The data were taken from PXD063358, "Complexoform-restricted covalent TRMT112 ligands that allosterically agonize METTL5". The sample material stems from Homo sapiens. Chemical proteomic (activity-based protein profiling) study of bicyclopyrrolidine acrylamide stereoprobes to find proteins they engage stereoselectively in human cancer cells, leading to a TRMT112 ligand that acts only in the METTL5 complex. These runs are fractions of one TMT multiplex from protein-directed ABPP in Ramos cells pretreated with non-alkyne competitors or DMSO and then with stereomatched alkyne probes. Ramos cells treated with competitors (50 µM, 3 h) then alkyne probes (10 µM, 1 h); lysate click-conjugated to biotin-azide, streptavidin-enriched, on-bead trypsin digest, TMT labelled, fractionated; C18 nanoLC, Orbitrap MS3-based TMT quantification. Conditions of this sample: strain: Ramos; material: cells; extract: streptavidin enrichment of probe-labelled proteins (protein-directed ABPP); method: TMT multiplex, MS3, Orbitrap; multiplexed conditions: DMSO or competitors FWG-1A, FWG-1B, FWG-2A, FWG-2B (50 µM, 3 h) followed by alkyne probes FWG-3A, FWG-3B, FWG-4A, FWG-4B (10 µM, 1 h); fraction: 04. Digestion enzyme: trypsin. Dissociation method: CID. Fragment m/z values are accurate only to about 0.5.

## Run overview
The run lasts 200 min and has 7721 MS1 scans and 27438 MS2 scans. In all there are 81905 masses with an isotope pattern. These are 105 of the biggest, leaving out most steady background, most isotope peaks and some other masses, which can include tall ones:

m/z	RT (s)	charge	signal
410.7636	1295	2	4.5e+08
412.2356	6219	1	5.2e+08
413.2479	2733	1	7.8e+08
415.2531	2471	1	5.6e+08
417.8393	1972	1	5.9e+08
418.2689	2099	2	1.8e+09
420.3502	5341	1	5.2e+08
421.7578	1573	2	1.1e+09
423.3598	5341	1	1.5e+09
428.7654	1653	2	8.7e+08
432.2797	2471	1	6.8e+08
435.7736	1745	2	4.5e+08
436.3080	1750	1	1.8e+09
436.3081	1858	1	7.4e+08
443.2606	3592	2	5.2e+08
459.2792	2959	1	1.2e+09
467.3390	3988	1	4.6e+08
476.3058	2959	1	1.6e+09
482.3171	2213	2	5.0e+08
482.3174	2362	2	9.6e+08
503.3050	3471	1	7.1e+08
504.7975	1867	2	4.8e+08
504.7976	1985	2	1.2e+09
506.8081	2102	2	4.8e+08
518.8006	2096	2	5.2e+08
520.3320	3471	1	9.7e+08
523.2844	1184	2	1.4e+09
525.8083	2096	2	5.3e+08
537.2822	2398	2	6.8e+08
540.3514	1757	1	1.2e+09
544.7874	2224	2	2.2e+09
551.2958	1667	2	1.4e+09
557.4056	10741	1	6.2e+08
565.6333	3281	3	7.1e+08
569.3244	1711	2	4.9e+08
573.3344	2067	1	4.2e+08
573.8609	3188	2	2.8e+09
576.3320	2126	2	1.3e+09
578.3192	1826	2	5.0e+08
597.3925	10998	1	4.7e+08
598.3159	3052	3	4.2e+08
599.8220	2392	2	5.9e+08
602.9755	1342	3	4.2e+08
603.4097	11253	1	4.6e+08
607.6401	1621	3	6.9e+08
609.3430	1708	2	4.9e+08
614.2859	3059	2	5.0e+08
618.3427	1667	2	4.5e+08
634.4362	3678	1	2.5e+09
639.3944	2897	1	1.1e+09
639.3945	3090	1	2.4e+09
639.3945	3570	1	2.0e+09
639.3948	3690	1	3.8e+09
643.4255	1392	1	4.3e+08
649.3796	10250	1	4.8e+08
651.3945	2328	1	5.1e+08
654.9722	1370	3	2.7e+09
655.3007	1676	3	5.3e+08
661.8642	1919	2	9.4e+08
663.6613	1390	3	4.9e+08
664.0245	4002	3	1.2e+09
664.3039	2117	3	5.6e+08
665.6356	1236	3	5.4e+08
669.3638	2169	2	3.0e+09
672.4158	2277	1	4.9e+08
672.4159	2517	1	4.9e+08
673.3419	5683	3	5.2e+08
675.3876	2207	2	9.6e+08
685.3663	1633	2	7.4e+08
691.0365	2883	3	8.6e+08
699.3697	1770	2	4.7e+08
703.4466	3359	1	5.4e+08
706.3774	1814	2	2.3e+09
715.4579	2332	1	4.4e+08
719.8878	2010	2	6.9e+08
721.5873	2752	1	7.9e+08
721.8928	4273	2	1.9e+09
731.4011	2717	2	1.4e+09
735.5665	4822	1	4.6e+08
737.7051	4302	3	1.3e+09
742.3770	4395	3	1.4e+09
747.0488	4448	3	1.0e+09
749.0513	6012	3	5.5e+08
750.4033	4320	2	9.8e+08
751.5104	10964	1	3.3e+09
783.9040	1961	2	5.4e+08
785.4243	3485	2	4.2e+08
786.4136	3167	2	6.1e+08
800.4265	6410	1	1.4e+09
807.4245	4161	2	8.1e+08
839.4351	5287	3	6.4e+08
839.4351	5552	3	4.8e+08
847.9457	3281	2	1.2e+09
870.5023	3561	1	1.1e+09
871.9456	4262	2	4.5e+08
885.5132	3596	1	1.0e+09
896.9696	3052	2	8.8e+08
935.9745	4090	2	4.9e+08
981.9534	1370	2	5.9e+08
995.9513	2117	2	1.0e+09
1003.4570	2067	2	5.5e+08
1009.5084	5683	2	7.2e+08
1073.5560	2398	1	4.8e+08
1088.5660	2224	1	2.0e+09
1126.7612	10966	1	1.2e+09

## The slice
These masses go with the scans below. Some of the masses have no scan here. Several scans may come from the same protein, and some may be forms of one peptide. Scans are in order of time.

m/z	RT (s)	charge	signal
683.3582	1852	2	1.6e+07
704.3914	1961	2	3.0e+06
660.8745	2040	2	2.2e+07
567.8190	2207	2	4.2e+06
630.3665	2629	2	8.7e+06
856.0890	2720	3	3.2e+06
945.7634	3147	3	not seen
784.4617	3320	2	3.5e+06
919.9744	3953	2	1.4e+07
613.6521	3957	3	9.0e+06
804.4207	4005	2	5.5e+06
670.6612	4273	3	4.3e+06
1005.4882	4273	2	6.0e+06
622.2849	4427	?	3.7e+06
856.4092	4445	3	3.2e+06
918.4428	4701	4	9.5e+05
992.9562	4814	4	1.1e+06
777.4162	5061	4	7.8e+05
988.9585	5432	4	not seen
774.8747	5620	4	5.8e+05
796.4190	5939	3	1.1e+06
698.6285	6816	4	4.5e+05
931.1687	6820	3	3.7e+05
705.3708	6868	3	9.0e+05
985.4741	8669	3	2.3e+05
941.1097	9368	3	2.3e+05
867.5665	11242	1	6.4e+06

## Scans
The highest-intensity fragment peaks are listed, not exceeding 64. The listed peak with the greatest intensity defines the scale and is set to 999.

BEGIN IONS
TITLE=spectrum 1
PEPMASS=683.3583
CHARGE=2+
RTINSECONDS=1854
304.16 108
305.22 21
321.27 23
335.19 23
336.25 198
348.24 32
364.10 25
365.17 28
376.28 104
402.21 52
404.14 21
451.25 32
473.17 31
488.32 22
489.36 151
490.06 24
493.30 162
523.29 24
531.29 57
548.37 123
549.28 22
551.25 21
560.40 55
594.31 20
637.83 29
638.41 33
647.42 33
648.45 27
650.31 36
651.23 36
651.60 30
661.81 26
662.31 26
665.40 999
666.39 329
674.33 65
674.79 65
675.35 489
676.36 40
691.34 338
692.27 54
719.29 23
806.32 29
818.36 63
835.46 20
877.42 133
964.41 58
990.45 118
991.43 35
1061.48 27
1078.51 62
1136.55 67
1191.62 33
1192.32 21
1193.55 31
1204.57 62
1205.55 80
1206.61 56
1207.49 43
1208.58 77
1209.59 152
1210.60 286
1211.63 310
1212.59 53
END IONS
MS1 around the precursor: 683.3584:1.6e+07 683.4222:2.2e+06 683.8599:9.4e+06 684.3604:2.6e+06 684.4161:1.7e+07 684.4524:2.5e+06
Matched peaks: y3+ (402.21) | y4+ (531.29) | y5+ (691.34) | y6+ (806.32) | y7+ (877.42) | y8+ (990.45) | b1+ (376.28) | b2+ (489.36) | b3+ (560.40) | b4+ (675.35) | b5+ (835.46) | b6+ (964.41) | b7+ (1078.51) | b8+ (1191.62) | b7-NH3+ (1061.48) | a1+ (348.24) | a4+ (647.42) | b4+ iso1 (676.36) | y5+ iso1 (692.27) | y8+ iso1 (991.43)
Best hit: [TMTpro]-AIADC[Carbamidomethyl]ENIR 99%

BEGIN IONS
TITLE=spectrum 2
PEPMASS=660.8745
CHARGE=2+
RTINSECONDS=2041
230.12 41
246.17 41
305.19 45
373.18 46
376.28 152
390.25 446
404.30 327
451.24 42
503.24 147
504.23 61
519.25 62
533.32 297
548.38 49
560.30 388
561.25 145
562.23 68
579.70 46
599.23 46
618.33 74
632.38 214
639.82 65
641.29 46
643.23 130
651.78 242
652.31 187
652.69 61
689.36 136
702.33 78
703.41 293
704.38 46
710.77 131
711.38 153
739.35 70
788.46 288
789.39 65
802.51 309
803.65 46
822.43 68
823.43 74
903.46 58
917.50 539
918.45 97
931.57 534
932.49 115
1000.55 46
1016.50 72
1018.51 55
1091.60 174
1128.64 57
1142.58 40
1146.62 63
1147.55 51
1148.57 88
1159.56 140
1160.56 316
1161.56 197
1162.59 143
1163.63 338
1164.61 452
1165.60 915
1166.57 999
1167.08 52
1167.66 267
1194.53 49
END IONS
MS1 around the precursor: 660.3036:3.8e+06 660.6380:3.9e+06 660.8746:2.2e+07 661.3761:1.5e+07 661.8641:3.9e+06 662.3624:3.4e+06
Matched peaks: y3+ (390.25) | y4+ (519.25) | y5+ (618.33) | y6+ (689.36) | y7+ (788.46) | y8+ (917.50) | b1+ (404.30) | b2+ (533.32) | b3+ (632.38) | b4+ (703.41) | b5+ (802.51) | b6+ (931.57) | b7+ (1018.51) | b8+ (1146.62) | y3-NH3+ (373.18) | b7-H2O+ (1000.55) | b8-H2O+ (1128.64) | a1+ (376.28) | precursor-H2O++ (651.78) | b4+ iso1 (704.38) | y7+ iso1 (789.39) | b5+ iso1 (803.65) | y8+ iso1 (918.45) | b6+ iso1 (932.49) | b8+ iso1 (1147.55)
Best hit: [TMTpro]-VEVAVESQR 99%

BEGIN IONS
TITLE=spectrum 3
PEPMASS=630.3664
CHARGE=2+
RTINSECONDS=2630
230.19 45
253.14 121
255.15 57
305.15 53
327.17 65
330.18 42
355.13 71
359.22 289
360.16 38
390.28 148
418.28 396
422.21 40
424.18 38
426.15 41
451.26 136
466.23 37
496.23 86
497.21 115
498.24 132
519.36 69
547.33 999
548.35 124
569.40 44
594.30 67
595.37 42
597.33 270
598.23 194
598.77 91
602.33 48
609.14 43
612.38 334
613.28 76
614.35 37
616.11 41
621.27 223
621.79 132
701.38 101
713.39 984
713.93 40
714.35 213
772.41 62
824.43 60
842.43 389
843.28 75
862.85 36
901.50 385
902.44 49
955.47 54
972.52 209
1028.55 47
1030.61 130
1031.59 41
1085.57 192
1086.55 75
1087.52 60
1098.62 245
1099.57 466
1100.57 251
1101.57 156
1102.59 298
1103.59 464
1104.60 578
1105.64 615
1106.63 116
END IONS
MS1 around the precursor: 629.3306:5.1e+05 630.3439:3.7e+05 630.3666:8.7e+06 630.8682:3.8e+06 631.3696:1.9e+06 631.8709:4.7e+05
Matched peaks: y3+ (359.22) | y7+ (713.39) | y8+ (842.43) | b1+ (418.28) | b2+ (547.33) | b4+ (701.38) | b5+ (772.41) | b6+ (901.50) | b7+ (972.52) | b8+ (1085.57) | y8-H2O+ (824.43) | a1+ (390.28) | a2+ (519.36) | precursor-H2O++ (621.27) | y3+ iso1 (360.16) | b2+ iso1 (548.35) | y8+ iso1 (843.28) | b6+ iso1 (902.44) | b8+ iso1 (1086.55)
Best hit: [TMTpro]-IEPGAEALR 99%

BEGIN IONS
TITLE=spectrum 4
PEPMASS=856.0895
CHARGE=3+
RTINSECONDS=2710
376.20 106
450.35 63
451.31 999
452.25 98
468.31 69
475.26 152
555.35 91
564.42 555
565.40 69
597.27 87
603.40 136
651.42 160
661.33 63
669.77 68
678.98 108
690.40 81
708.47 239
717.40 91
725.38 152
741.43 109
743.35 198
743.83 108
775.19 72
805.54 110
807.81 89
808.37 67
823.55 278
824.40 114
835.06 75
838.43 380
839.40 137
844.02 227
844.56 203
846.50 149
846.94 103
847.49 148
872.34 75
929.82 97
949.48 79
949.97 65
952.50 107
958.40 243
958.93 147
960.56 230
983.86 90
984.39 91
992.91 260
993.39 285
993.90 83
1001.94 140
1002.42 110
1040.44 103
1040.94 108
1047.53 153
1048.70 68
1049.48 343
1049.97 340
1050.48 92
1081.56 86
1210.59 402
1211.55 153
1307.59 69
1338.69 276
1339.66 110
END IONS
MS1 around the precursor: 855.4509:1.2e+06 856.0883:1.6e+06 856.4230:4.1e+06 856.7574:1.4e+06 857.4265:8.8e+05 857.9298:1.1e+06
Matched peaks: y1+ (451.31) | y2+ (564.42) | y3+ (651.42) | y4+ (708.47) | y5+ (823.55) | y6+ (952.50) | y7+ (1081.56) | y9++ (678.98) | b1+ (376.20) | b2+ (475.26) | b3+ (603.40) | b4+ (717.40) | b5+ (846.50) | b6+ (960.56) | b7+ (1047.53) | b8+ (1210.59) | b9+ (1338.69) | b10++ (743.35) | b11++ (807.81) | b12++ (872.34) | b13++ (929.82) | b14++ (958.40) | b15++ (1001.94) | b14-H2O++ (949.48) | b15-H2O++ (992.91) | b16-H2O++ (1049.48) | y1+ iso1 (452.25) | y2+ iso1 (565.40) | y5+ iso1 (824.40) | b7+ iso1 (1048.70) | b8+ iso1 (1211.55) | b9+ iso1 (1339.66)
Best hit: [TMTpro]-AVQNENSYQM[Oxidation]EEDGSLK[TMTpro] 99%

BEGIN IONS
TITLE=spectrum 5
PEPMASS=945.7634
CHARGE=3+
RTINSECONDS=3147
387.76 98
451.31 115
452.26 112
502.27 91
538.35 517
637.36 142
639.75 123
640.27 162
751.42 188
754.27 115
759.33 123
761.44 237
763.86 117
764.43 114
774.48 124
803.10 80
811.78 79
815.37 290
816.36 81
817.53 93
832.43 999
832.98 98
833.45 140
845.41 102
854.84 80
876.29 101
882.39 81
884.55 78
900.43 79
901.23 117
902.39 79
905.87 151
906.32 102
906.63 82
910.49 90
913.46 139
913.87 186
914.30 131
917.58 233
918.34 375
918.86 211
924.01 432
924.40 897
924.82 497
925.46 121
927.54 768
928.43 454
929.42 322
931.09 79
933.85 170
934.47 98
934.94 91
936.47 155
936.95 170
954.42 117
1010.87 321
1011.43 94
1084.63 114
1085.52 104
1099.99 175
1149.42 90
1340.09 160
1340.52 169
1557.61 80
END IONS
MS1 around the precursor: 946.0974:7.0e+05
Matched peaks: y1+ (451.31) | y2+ (538.35) | y3+ (637.36) | y4+ (774.48) | y4++ (387.76) | y6++ (502.27) | y8++ (639.75) | y10++ (754.27) | y11++ (811.78) | y12++ (876.29) | y13++ (933.85) | y15++ (1010.87) | b4+ (815.37) | b7+ (1084.63) | b17++ (1149.42) | y13-H2O++ (924.40) | a5+ (884.55) | b4+ iso1 (816.36)
Best hit: [TMTpro]-FSM[Oxidation]EPGDEDLDC[Carbamidomethyl]DNDHVSK[TMTpro] selected as M+1 75%; [TMTpro]-FSM[Oxidation]EPGDEDLDC[Carbamidomethyl]DN[Deamidated]DHVSK[TMTpro] 20%
The extra dalton could be deamidation or an isotope peak.

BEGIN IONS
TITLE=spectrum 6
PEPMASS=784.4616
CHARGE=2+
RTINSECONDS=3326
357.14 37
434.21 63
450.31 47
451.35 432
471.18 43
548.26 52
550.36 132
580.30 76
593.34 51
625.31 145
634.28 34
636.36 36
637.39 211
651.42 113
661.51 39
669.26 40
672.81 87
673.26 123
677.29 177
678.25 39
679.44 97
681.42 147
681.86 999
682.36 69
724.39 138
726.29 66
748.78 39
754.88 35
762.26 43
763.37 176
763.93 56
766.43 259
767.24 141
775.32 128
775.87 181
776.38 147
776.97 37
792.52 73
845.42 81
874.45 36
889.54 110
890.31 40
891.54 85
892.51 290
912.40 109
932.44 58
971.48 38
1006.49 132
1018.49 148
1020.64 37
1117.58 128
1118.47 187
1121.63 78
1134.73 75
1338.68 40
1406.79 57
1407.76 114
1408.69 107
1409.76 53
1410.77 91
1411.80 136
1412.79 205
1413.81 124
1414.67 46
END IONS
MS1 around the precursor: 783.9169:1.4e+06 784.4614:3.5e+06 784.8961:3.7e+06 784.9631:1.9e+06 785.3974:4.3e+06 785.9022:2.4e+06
Matched peaks: y1+ (451.35) | y2+ (550.36) | y3+ (679.44) | y4+ (792.52) | y5+ (891.54) | y6+ (1020.64) | y7+ (1134.73) | b1+ (434.21) | b2+ (548.26) | b3+ (677.29) | b4+ (776.38) | b5+ (889.54) | b6+ (1018.49) | b7+ (1117.58) | y3-H2O+ (661.51) | y5-NH3+ (874.45) | precursor-H2O++ (775.32) | b3+ iso1 (678.25)
Best hit: [TMTpro]-ENEVIEVK[TMTpro] 99%

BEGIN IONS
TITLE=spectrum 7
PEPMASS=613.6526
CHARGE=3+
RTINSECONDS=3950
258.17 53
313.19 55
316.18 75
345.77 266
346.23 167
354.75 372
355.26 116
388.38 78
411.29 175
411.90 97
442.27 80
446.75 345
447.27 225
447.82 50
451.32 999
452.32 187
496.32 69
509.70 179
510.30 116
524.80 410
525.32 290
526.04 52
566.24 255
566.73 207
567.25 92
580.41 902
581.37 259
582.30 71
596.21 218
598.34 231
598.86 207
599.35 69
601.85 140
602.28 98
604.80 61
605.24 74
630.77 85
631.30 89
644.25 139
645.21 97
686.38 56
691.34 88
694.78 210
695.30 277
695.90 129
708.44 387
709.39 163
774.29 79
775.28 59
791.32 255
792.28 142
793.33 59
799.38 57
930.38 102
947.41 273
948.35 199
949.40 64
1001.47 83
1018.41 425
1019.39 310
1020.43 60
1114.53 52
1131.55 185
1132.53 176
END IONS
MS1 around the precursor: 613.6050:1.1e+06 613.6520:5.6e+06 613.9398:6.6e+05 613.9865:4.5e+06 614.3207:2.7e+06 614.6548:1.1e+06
Matched peaks: y1+ (451.32) | y2+ (580.41) | y3+ (708.44) | y3++ (354.75) | y4++ (411.29) | y5++ (446.75) | y6++ (496.32) | y7++ (524.80) | y8++ (598.34) | y12++ (799.38) | b6+ (644.25) | b7+ (791.32) | b9+ (947.41) | b10+ (1018.41) | b10++ (509.70) | b11+ (1131.55) | b11++ (566.24) | b12++ (630.77) | b13++ (695.30) | b7-NH3+ (774.29) | b9-NH3+ (930.38) | b10-NH3+ (1001.47) | b11-NH3+ (1114.53) | y1+ iso1 (452.32) | y2+ iso1 (581.37) | y3+ iso1 (709.39) | b7+ iso1 (792.28) | b9+ iso1 (948.35) | b10+ iso1 (1019.39)
Best hit: IEDGNDFGVAIQEK[TMTpro] 99%

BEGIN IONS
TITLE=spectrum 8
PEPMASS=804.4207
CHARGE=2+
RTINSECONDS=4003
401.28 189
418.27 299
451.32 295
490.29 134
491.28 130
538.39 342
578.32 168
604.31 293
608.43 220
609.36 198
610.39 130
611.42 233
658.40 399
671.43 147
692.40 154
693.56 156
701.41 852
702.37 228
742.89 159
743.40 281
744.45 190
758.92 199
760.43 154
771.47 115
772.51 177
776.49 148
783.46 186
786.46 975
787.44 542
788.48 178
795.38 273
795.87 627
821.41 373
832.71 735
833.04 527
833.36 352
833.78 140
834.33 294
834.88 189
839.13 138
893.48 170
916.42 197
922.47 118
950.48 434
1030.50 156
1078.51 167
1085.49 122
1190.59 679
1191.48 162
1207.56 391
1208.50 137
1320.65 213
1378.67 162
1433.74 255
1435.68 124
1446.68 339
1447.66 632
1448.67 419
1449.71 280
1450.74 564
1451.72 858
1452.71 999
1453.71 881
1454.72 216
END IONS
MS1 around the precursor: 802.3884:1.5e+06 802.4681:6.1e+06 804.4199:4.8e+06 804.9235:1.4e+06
Matched peaks: y3+ (401.28) | y5+ (658.40) | y6+ (787.44) | y7+ (916.42) | y8+ (1030.50) | y9+ (1190.59) | b1+ (418.27) | b2+ (578.32) | b3+ (692.40) | b4+ (821.41) | b5+ (950.48) | b6+ (1078.51) | b7+ (1207.56) | b8+ (1320.65) | b9+ (1433.74) | a5+ (922.47) | precursor-H2O++ (795.38) | y6+ iso1 (788.48) | y9+ iso1 (1191.48) | b7+ iso1 (1208.50)
Best hit: [TMTpro]-LC[Carbamidomethyl]NEEQELLR 99%

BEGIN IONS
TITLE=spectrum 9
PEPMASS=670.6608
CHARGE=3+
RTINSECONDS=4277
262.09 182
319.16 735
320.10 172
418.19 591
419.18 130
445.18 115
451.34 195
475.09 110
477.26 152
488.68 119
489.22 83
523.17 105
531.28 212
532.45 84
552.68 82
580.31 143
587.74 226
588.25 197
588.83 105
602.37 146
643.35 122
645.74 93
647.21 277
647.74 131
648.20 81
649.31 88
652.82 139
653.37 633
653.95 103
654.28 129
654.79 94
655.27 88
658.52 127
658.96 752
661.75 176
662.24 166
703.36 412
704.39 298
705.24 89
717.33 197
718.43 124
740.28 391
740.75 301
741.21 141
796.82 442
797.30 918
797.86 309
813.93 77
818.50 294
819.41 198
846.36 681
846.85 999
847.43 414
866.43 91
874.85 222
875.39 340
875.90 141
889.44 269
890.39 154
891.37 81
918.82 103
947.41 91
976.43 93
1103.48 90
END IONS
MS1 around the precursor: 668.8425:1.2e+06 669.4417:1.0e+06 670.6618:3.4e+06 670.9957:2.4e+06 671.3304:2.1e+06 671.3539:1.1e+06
Matched peaks: y2+ (262.09) | y3+ (319.16) | y4+ (418.19) | y5+ (531.28) | y6+ (602.37) | y7+ (717.33) | y8+ (818.50) | y9+ (947.41) | b2+ (477.26) | b4+ (703.36) | b5+ (889.44) | b6+ (976.43) | b9++ (647.21) | b11++ (740.28) | b12++ (797.30) | b13++ (846.85) | b14++ (875.39) | b8-H2O++ (587.74) | y4+ iso1 (419.18) | y5+ iso1 (532.45) | y8+ iso1 (819.41) | b5+ iso1 (890.39)
Best hit: [TMTpro]-GDPEWSSETDALVGSR 99%

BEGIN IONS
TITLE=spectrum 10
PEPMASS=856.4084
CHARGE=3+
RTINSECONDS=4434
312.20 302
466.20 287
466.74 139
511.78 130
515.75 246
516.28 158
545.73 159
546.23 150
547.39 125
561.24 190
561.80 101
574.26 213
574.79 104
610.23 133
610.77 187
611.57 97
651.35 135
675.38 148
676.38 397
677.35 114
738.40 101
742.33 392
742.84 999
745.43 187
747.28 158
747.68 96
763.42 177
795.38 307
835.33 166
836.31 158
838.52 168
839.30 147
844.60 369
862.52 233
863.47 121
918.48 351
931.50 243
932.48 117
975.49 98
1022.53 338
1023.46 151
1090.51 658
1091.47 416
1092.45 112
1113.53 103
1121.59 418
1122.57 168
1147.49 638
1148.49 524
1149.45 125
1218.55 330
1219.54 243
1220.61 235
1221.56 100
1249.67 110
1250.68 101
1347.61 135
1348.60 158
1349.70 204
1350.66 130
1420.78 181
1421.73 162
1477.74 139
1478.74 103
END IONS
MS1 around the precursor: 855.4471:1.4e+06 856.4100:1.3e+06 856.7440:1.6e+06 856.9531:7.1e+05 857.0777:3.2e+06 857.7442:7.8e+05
Matched peaks: y2+ (312.20) | y4+ (574.26) | y5+ (675.38) | y6+ (835.33) | y9+ (1090.51) | y9++ (545.73) | y10+ (1147.49) | y11+ (1218.55) | y12+ (1347.61) | b3+ (676.38) | b4+ (763.42) | b5+ (862.52) | b6+ (1022.53) | b7+ (1121.59) | b9+ (1349.70) | b10+ (1420.78) | b11+ (1477.74) | b4-H2O+ (745.43) | b3+ iso1 (677.35) | b5+ iso1 (863.47) | b6+ iso1 (1023.46) | y9+ iso1 (1091.47) | b7+ iso1 (1122.57) | y10+ iso1 (1148.49) | y11+ iso1 (1219.54) | b9+ iso1 (1350.66) | b10+ iso1 (1421.73) | b11+ iso1 (1478.74)
Best hit: [TMTpro]-ELESVC[Carbamidomethyl]VVEAGPGTC[Carbamidomethyl]TFDHR 99%

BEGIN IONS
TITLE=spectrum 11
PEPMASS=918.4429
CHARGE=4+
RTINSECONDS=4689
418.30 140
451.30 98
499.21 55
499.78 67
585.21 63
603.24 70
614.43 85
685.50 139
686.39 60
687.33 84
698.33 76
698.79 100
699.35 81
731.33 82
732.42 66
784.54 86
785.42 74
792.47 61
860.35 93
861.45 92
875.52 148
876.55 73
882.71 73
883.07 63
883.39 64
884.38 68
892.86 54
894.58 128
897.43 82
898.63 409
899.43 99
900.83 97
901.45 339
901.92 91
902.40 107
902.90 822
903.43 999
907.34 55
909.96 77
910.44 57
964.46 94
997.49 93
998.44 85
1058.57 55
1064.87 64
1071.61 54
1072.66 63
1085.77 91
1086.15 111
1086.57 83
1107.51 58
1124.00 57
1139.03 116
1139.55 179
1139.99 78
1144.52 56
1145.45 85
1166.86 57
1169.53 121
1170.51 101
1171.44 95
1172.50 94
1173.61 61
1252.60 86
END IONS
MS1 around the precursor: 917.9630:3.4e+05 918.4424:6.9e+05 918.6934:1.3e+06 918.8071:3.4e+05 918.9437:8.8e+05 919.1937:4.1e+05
Matched peaks: y6+ (731.33) | y7+ (860.35) | y8+ (997.49) | y8++ (499.21) | y10+ (1169.53) | y12++ (698.33) | b1+ (418.30) | b3+ (614.43) | b4+ (685.50) | b5+ (784.54) | b6+ (898.63) | b18++ (1139.03) | b4+ iso1 (686.39) | y10+ iso1 (1170.51)
Best hit: [TMTpro]-LPVAVNEQTGNGERDEM[Oxidation]DLLGDHEENLAER 90%

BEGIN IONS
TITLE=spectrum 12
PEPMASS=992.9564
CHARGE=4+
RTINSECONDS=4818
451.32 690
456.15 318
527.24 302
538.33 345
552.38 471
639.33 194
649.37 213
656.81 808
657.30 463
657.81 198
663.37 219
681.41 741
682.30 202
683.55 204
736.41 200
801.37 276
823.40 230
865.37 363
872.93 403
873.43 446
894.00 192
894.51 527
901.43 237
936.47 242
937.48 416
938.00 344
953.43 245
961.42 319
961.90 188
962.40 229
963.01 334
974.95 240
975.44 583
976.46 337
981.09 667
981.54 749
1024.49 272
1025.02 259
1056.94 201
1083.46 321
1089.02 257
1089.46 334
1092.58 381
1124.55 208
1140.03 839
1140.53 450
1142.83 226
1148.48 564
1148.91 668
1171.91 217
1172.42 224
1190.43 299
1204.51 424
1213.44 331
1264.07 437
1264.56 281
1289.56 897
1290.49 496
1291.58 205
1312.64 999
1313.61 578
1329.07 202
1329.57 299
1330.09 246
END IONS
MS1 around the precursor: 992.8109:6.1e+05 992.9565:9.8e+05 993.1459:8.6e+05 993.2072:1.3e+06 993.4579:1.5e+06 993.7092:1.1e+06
Matched peaks: y1+ (451.32) | y2+ (538.33) | y3+ (639.33) | y5+ (901.43) | y9+ (1312.64) | y13++ (1024.49) | y14++ (1089.02) | y15++ (1124.55) | y18+++ (865.37) | y23+++ (1056.94) | y25+++ (1148.48) | y26+++ (1171.91) | b5+ (456.15) | b6+ (527.24) | b8+ (801.37) | b11+ (1190.43) | b12+ (1289.56) | b18++ (961.42) | b22++ (1329.57) | b12+ iso1 (1290.49) | y9+ iso1 (1313.61)
Best hit: [Acetyl]-AAAEAANC[Carbamidomethyl]IM[Oxidation]EVSC[Carbamidomethyl]GQAESSEK[TMTpro]PNAEDM[Oxidation]TSK[TMTpro] 99%

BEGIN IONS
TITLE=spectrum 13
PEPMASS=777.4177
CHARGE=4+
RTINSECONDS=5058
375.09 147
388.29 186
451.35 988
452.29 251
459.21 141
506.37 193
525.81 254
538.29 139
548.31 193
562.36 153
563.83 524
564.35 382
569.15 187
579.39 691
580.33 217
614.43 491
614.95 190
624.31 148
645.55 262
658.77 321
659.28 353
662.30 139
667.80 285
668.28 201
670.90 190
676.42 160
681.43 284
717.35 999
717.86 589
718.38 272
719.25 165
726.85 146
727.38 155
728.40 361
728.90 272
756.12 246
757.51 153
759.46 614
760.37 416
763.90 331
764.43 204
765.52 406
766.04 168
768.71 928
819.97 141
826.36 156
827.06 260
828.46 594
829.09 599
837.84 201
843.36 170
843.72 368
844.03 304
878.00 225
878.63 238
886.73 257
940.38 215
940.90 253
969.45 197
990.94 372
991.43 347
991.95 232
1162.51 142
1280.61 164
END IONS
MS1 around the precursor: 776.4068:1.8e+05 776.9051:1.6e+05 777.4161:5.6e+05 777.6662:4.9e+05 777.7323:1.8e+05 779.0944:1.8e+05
Matched peaks: y1+ (451.35) | y2+ (579.39) | y3++ (506.37) | y4++ (563.83) | y5++ (614.43) | y6++ (670.90) | y7++ (728.40) | y9++ (828.46) | y10++ (878.00) | y17++ (1280.61) | b3+ (676.42) | b10++ (726.85) | b12++ (826.36) | b14++ (940.90) | b15++ (990.94) | y2-NH3+ (562.36) | b9-H2O++ (667.80) | b10-H2O++ (717.35) | y1+ iso1 (452.29) | y2+ iso1 (580.33)
Best hit: [TMTpro]-EIEEESETTVEADLTDK[TMTpro]QK[TMTpro] 99%

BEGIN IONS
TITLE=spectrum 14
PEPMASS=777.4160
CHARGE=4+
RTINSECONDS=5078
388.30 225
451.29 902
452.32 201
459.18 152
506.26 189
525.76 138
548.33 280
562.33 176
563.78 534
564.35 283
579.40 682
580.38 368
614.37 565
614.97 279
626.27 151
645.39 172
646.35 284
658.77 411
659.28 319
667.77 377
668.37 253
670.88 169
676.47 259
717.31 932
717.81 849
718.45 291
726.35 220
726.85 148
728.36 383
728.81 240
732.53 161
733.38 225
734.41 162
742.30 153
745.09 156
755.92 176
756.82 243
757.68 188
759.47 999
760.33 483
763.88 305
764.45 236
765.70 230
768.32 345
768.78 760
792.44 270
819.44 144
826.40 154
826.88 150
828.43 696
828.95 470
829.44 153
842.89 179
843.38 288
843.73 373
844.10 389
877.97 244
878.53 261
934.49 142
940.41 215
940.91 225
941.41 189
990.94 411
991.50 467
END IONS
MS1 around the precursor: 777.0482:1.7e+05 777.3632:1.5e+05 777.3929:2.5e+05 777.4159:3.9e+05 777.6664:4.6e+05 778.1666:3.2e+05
The same precursor as scan 13 and at about the same time. Shared peaks include scan 13's b3+, b12++, b14++, b15++, y1+, y2+, y9++ and y10++.
Matched peaks: y1+ (451.29) | y2+ (579.40) | y9++ (828.43) | y10++ (877.97) | y15+++ (768.32) | b3+ (676.47) | b5+ (934.49) | b10++ (726.35) | b12++ (826.40) | b14++ (940.41) | b15++ (990.94) | y2-NH3+ (562.33) | y1+ iso1 (452.32)
Best hit: [TMTpro]-EIEEESETTVEADLTDK[TMTpro]QK[TMTpro] 99%

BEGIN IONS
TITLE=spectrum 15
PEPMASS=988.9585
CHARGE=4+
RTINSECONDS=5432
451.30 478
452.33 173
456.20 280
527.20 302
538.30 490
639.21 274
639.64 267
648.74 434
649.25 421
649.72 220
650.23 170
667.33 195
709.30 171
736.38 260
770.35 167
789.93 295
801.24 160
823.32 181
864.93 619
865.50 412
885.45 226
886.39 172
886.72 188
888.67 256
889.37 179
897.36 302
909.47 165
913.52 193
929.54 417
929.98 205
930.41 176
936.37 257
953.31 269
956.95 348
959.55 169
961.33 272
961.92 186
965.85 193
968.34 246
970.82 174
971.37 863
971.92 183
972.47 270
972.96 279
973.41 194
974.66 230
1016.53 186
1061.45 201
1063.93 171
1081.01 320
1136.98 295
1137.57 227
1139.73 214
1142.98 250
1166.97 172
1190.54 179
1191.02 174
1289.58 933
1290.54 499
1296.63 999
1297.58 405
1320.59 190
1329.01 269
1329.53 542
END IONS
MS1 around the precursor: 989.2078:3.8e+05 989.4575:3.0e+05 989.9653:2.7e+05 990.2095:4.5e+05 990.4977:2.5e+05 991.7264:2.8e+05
Against scan 12, this peptide measures about 15.99 Da lighter. Recurring here: that scan's b5+, b6+, b8+, b12+, b18++, b22++, y1+ and y2+. Shifted by that mass, divided by the ion's charge: that scan's y5+ to 885.45, y9+ to 1296.63, y13++ to 1016.53, y14++ to 1081.01.
Matched peaks: y1+ (451.30) | y2+ (538.30) | y4+ (770.35) | y5+ (885.45) | y9+ (1296.63) | y9++ (648.74) | y10++ (864.93) | y11++ (929.54) | y12++ (972.96) | y13++ (1016.53) | y14++ (1081.01) | b5+ (456.20) | b6+ (527.20) | b8+ (801.24) | b10+ (1061.45) | b12+ (1289.58) | b18++ (961.33) | b22++ (1329.53) | b17++ or b9-NH3+ (897.36) | b11+ or y27+++ (1190.54) | y1+ iso1 (452.33) | b12+ iso1 (1290.54) | y9+ iso1 (1297.58)
Best hit: [Acetyl]-AAAEAANC[Carbamidomethyl]IM[Oxidation]EVSC[Carbamidomethyl]GQAESSEK[TMTpro]PNAEDMTSK[TMTpro] 99%

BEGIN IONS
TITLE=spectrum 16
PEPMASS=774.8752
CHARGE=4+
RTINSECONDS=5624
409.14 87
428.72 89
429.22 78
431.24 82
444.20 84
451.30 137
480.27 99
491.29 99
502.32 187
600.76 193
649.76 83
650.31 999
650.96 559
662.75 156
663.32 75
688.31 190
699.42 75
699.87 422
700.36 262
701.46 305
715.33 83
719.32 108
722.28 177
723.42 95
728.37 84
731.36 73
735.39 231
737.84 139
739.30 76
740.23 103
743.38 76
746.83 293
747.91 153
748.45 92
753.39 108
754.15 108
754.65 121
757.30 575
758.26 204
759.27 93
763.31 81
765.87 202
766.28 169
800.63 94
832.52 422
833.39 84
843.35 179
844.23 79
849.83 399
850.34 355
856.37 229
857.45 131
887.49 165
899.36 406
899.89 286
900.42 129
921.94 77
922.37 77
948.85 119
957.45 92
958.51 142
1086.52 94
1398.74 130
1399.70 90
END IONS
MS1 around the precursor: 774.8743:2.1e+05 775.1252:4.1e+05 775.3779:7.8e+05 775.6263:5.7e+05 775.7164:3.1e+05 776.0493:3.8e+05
Matched peaks: y4+ (431.24) | y5+ (502.32) | y7+ (688.31) | y9+ (856.37) | y9++ (428.72) | y17++ (849.83) | y18++ (899.36) | y19++ (948.85) | b2+ (491.29) | b5+ (887.49) | b6+ (958.51) | b9++ (650.31) | b10+ (1398.74) | b10++ (699.87) | y14++ or b4+ (701.46) | y11+ or b7+ (1086.52) | y9+ iso1 (857.45) | b10+ iso1 (1399.70)
Best hit: [TMTpro]-GEPLWAQNVVPEAEGEDDPAGEAQAGR 99%

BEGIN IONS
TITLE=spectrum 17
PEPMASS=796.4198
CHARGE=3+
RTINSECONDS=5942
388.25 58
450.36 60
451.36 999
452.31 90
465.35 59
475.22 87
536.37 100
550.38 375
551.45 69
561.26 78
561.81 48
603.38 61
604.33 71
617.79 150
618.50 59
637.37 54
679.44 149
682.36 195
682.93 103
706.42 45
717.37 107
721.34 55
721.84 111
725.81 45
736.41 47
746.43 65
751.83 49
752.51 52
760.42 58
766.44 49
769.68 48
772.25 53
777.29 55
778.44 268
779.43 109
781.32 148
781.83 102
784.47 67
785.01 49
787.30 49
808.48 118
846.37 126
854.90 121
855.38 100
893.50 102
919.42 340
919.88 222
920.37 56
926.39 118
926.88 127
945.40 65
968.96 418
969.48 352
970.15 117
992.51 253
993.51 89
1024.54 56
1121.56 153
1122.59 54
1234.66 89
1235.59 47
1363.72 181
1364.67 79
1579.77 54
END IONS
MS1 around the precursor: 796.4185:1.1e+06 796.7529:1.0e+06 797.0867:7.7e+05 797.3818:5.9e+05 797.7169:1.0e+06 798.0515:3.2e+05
Matched peaks: y1+ (451.36) | y2+ (550.38) | y3+ (679.44) | y4+ (808.48) | y6+ (1024.54) | b5+ (746.43) | b6+ (893.50) | b7+ (992.51) | b8+ (1121.56) | b8++ (561.26) | b9+ (1234.66) | b9++ (617.79) | b10+ (1363.72) | b10++ (682.36) | b11++ (725.81) | b12+ (1579.77) | b13++ (854.90) | b14++ (919.42) | b15++ (968.96) | b12-H2O++ (781.32) | b11-H2O++ or b11-NH3++ (717.37) | b13-H2O++ or b13-NH3++ (846.37) | y1+ iso1 (452.31) | y2+ iso1 (551.45) | b8+ iso1 (1122.59) | b9+ iso1 (1235.59) | b10+ iso1 (1364.67)
Best hit: [TMTpro]-PSGEAFVELESEEEVK[TMTpro] 99%

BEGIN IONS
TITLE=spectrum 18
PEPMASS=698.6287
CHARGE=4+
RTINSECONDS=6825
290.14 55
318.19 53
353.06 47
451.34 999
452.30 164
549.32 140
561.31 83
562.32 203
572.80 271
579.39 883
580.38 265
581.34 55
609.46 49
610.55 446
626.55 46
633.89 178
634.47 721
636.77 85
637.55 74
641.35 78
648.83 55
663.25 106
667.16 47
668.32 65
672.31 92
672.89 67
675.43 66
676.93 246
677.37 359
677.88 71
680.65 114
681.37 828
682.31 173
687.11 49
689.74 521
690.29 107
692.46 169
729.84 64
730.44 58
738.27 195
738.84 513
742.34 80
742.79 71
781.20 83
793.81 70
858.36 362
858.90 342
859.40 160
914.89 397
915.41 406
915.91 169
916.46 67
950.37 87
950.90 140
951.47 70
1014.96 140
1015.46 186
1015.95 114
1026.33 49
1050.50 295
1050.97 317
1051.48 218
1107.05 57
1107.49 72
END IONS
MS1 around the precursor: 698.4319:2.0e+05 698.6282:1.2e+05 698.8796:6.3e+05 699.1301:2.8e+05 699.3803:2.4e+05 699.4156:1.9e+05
Matched peaks: y1+ (451.34) | y2+ (579.39) | y3+ (692.46) | b2+ (549.32) | b8++ (636.77) | b9++ (672.31) | b10++ (729.84) | b12++ (858.36) | b13++ (915.41) | b14++ (950.90) | b15++ (1015.46) | b16++ (1050.97) | b17++ (1107.05) | y2-H2O+ (561.31) | y2-NH3+ (562.32) | y3-NH3+ (675.43) | y1+ iso1 (452.30)
Best hit: [TMTpro]-EDVRPEEIADQELAEALQK[TMTpro] 99%

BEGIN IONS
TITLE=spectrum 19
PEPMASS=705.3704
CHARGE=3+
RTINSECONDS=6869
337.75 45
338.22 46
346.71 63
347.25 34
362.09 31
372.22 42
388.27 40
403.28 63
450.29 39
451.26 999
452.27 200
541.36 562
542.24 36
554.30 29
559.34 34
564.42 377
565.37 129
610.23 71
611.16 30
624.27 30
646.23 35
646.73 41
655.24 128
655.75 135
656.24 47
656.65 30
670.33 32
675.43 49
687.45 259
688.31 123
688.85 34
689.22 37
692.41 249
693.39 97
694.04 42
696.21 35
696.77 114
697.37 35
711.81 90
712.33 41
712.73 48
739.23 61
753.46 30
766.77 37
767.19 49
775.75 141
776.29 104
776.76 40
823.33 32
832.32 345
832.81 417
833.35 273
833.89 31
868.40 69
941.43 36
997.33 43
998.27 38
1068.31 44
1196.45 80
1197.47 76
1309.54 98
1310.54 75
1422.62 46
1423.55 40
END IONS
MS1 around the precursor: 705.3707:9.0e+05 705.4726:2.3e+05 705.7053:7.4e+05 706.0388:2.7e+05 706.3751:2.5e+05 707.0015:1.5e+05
Matched peaks: y1+ (451.26) | y2+ (564.42) | y3+ (692.41) | y3++ (346.71) | y4++ (403.28) | y7++ (559.34) | b3+ (362.09) | b5+ (610.23) | b6+ (739.23) | b7+ (868.40) | b8+ (997.33) | b9+ (1068.31) | b10+ (1196.45) | b11+ (1309.54) | b11++ (655.75) | b12+ (1422.62) | b12++ (711.81) | b13++ (775.75) | b14++ (832.81) | y3-NH3+ (675.43) | b11-H2O++ (646.23) | b14-H2O++ (823.33) | y1+ iso1 (452.27) | y2+ iso1 (565.37) | b5+ iso1 (611.16) | y3+ iso1 (693.39) | b10+ iso1 (1197.47) | b11+ iso1 (1310.54) | b12+ iso1 (1423.55)
Best hit: VDM[Oxidation]TFEEEAQLLQLK[TMTpro] 99%

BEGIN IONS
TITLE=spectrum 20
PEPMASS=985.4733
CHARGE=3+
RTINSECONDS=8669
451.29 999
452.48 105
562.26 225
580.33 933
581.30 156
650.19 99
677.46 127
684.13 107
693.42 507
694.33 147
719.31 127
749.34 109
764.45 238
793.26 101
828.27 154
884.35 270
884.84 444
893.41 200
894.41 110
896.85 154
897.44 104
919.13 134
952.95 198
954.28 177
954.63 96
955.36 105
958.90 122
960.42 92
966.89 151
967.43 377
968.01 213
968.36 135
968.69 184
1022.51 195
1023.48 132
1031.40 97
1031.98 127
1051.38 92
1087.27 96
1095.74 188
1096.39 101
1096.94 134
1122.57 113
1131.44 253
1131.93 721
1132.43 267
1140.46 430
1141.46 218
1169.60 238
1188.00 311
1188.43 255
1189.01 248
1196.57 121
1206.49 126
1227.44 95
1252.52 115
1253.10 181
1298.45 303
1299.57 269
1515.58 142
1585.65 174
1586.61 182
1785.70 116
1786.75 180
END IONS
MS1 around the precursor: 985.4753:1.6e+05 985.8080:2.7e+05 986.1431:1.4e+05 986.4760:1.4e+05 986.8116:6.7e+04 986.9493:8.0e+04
Matched peaks: y1+ (451.29) | y2+ (580.33) | y3+ (693.42) | y4+ (764.45) | y6+ (1022.51) | y7+ (1169.60) | b5+ (954.28) | b6+ (1140.46) | b7+ (1227.44) | b8+ (1298.45) | b11+ (1585.65) | b11++ (793.26) | b13+ (1785.70) | b14++ (967.43) | b15++ (1031.40) | b16++ (1096.39) | b17++ (1131.93) | b18++ (1188.00) | b19++ (1252.52) | b13-H2O++ (884.84) | y5+ or b13++ (893.41) | b17-H2O++ or b6-H2O+ (1122.57) | y1+ iso1 (452.48) | y2+ iso1 (581.30) | y3+ iso1 (694.33) | y6+ iso1 (1023.48) | b6+ iso1 (1141.46) | b8+ iso1 (1299.57) | b11+ iso1 (1586.61)
Best hit: [TMTpro]-DEM[Oxidation]EEWSASEASLFEEALEK[TMTpro] 99%

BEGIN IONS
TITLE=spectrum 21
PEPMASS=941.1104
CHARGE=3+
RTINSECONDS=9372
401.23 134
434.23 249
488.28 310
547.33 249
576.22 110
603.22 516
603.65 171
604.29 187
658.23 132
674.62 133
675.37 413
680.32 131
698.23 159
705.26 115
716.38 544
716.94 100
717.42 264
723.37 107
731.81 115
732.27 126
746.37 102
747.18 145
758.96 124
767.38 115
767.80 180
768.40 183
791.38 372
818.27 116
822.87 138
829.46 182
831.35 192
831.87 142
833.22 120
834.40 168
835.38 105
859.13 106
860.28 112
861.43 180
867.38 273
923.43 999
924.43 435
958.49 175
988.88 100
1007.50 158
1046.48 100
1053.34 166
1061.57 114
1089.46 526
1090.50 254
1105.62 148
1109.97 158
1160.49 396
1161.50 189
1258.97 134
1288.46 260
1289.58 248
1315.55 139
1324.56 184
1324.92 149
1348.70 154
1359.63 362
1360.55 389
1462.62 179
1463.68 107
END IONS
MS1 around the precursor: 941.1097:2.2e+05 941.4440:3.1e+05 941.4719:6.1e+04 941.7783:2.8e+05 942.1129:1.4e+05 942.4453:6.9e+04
Matched peaks: y3+ (401.23) | y4+ (488.28) | y5+ (603.22) | y6+ (716.38) | y7+ (829.46) | y8+ (958.49) | y9+ (1105.62) | y11+ (1348.70) | y12+ (1462.62) | y12++ (731.81) | y13++ (767.38) | y14++ (831.35) | y15++ (867.38) | b1+ (434.23) | b2+ (547.33) | b4+ (791.38) | b6+ (1089.46) | b7+ (1160.49) | b8+ (1288.46) | b9+ (1359.63) | b12++ (859.13) | b15++ (1053.34) | b16++ (1109.97) | b20++ (1324.56) | b13-H2O++ (923.43) | b6+ iso1 (1090.50) | b7+ iso1 (1161.50) | b8+ iso1 (1289.58) | y12+ iso1 (1463.68)
Best hit: [TMTpro]-ELDEC[Trioxidation]FAQANDQM[Oxidation]EILDSLIR 85%

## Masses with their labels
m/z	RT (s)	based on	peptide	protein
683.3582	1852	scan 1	[TMTpro]-AIADC[Carbamidomethyl]ENIR	GRPEL2
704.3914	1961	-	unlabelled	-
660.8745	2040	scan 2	[TMTpro]-VEVAVESQR	GRPEL2
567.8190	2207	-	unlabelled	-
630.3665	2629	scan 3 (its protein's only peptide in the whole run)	[TMTpro]-IEPGAEALR	KIF18B (rests on one peptide)
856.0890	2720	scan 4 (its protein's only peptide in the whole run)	[TMTpro]-AVQNENSYQM[Oxidation]EEDGSLK[TMTpro]	SENP5 (rests on one peptide)
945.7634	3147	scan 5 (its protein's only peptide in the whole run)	[TMTpro]-FSM[Oxidation]EPGDEDLDC[Carbamidomethyl]DNDHVSK[TMTpro] selected as M+1 (uncertain)	VGLL4 (rests on one peptide)
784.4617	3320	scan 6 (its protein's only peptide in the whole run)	[TMTpro]-ENEVIEVK[TMTpro]	ZHX2 (rests on one peptide)
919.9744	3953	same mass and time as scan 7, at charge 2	IEDGNDFGVAIQEK[TMTpro]	PSME2
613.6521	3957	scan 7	IEDGNDFGVAIQEK[TMTpro]	PSME2
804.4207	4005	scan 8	[TMTpro]-LC[Carbamidomethyl]NEEQELLR	CDC16
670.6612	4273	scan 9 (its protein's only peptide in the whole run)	[TMTpro]-GDPEWSSETDALVGSR	TMEM179B (rests on one peptide)
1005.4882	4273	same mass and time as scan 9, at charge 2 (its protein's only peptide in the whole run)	[TMTpro]-GDPEWSSETDALVGSR	TMEM179B (rests on one peptide)
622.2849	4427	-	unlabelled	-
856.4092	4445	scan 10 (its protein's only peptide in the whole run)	[TMTpro]-ELESVC[Carbamidomethyl]VVEAGPGTC[Carbamidomethyl]TFDHR	PDE12 (rests on one peptide)
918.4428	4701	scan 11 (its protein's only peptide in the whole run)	[TMTpro]-LPVAVNEQTGNGERDEM[Oxidation]DLLGDHEENLAER	PATL1 (rests on one peptide)
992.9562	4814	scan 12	[Acetyl]-AAAEAANC[Carbamidomethyl]IM[Oxidation]EVSC[Carbamidomethyl]GQAESSEK[TMTpro]PNAEDM[Oxidation]TSK[TMTpro]	PRMT1 (or a close relative)
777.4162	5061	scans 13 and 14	[TMTpro]-EIEEESETTVEADLTDK[TMTpro]QK[TMTpro]	MTA3
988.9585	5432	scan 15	[Acetyl]-AAAEAANC[Carbamidomethyl]IM[Oxidation]EVSC[Carbamidomethyl]GQAESSEK[TMTpro]PNAEDMTSK[TMTpro]	PRMT1 (or a close relative)
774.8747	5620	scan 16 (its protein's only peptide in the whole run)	[TMTpro]-GEPLWAQNVVPEAEGEDDPAGEAQAGR	RCCD1 (rests on one peptide)
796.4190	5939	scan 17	[TMTpro]-PSGEAFVELESEEEVK[TMTpro]	HNRNPH2
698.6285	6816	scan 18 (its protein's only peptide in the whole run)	[TMTpro]-EDVRPEEIADQELAEALQK[TMTpro]	DDI2 (rests on one peptide)
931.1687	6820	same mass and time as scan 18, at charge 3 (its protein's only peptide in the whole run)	[TMTpro]-EDVRPEEIADQELAEALQK[TMTpro]	DDI2 (rests on one peptide)
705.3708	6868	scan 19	VDM[Oxidation]TFEEEAQLLQLK[TMTpro]	FKBP8
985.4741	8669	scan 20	[TMTpro]-DEM[Oxidation]EEWSASEASLFEEALEK[TMTpro]	MTA3
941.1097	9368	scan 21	[TMTpro]-ELDEC[Trioxidation]FAQANDQM[Oxidation]EILDSLIR	DSP
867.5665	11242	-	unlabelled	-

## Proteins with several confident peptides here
- Scans 1 and 2: 2 peptides of GrpE protein homolog 2, mitochondrial (GRPEL2, Q8TAA5). These scans cover residues 83-91 and 215-223 of its 225 residues.
- Scans 13, 14 and 20: 2 peptides of Metastasis-associated protein MTA3 (MTA3, Q9BTC8). These scans cover residues 65-83 and 266-285 of its 594 residues.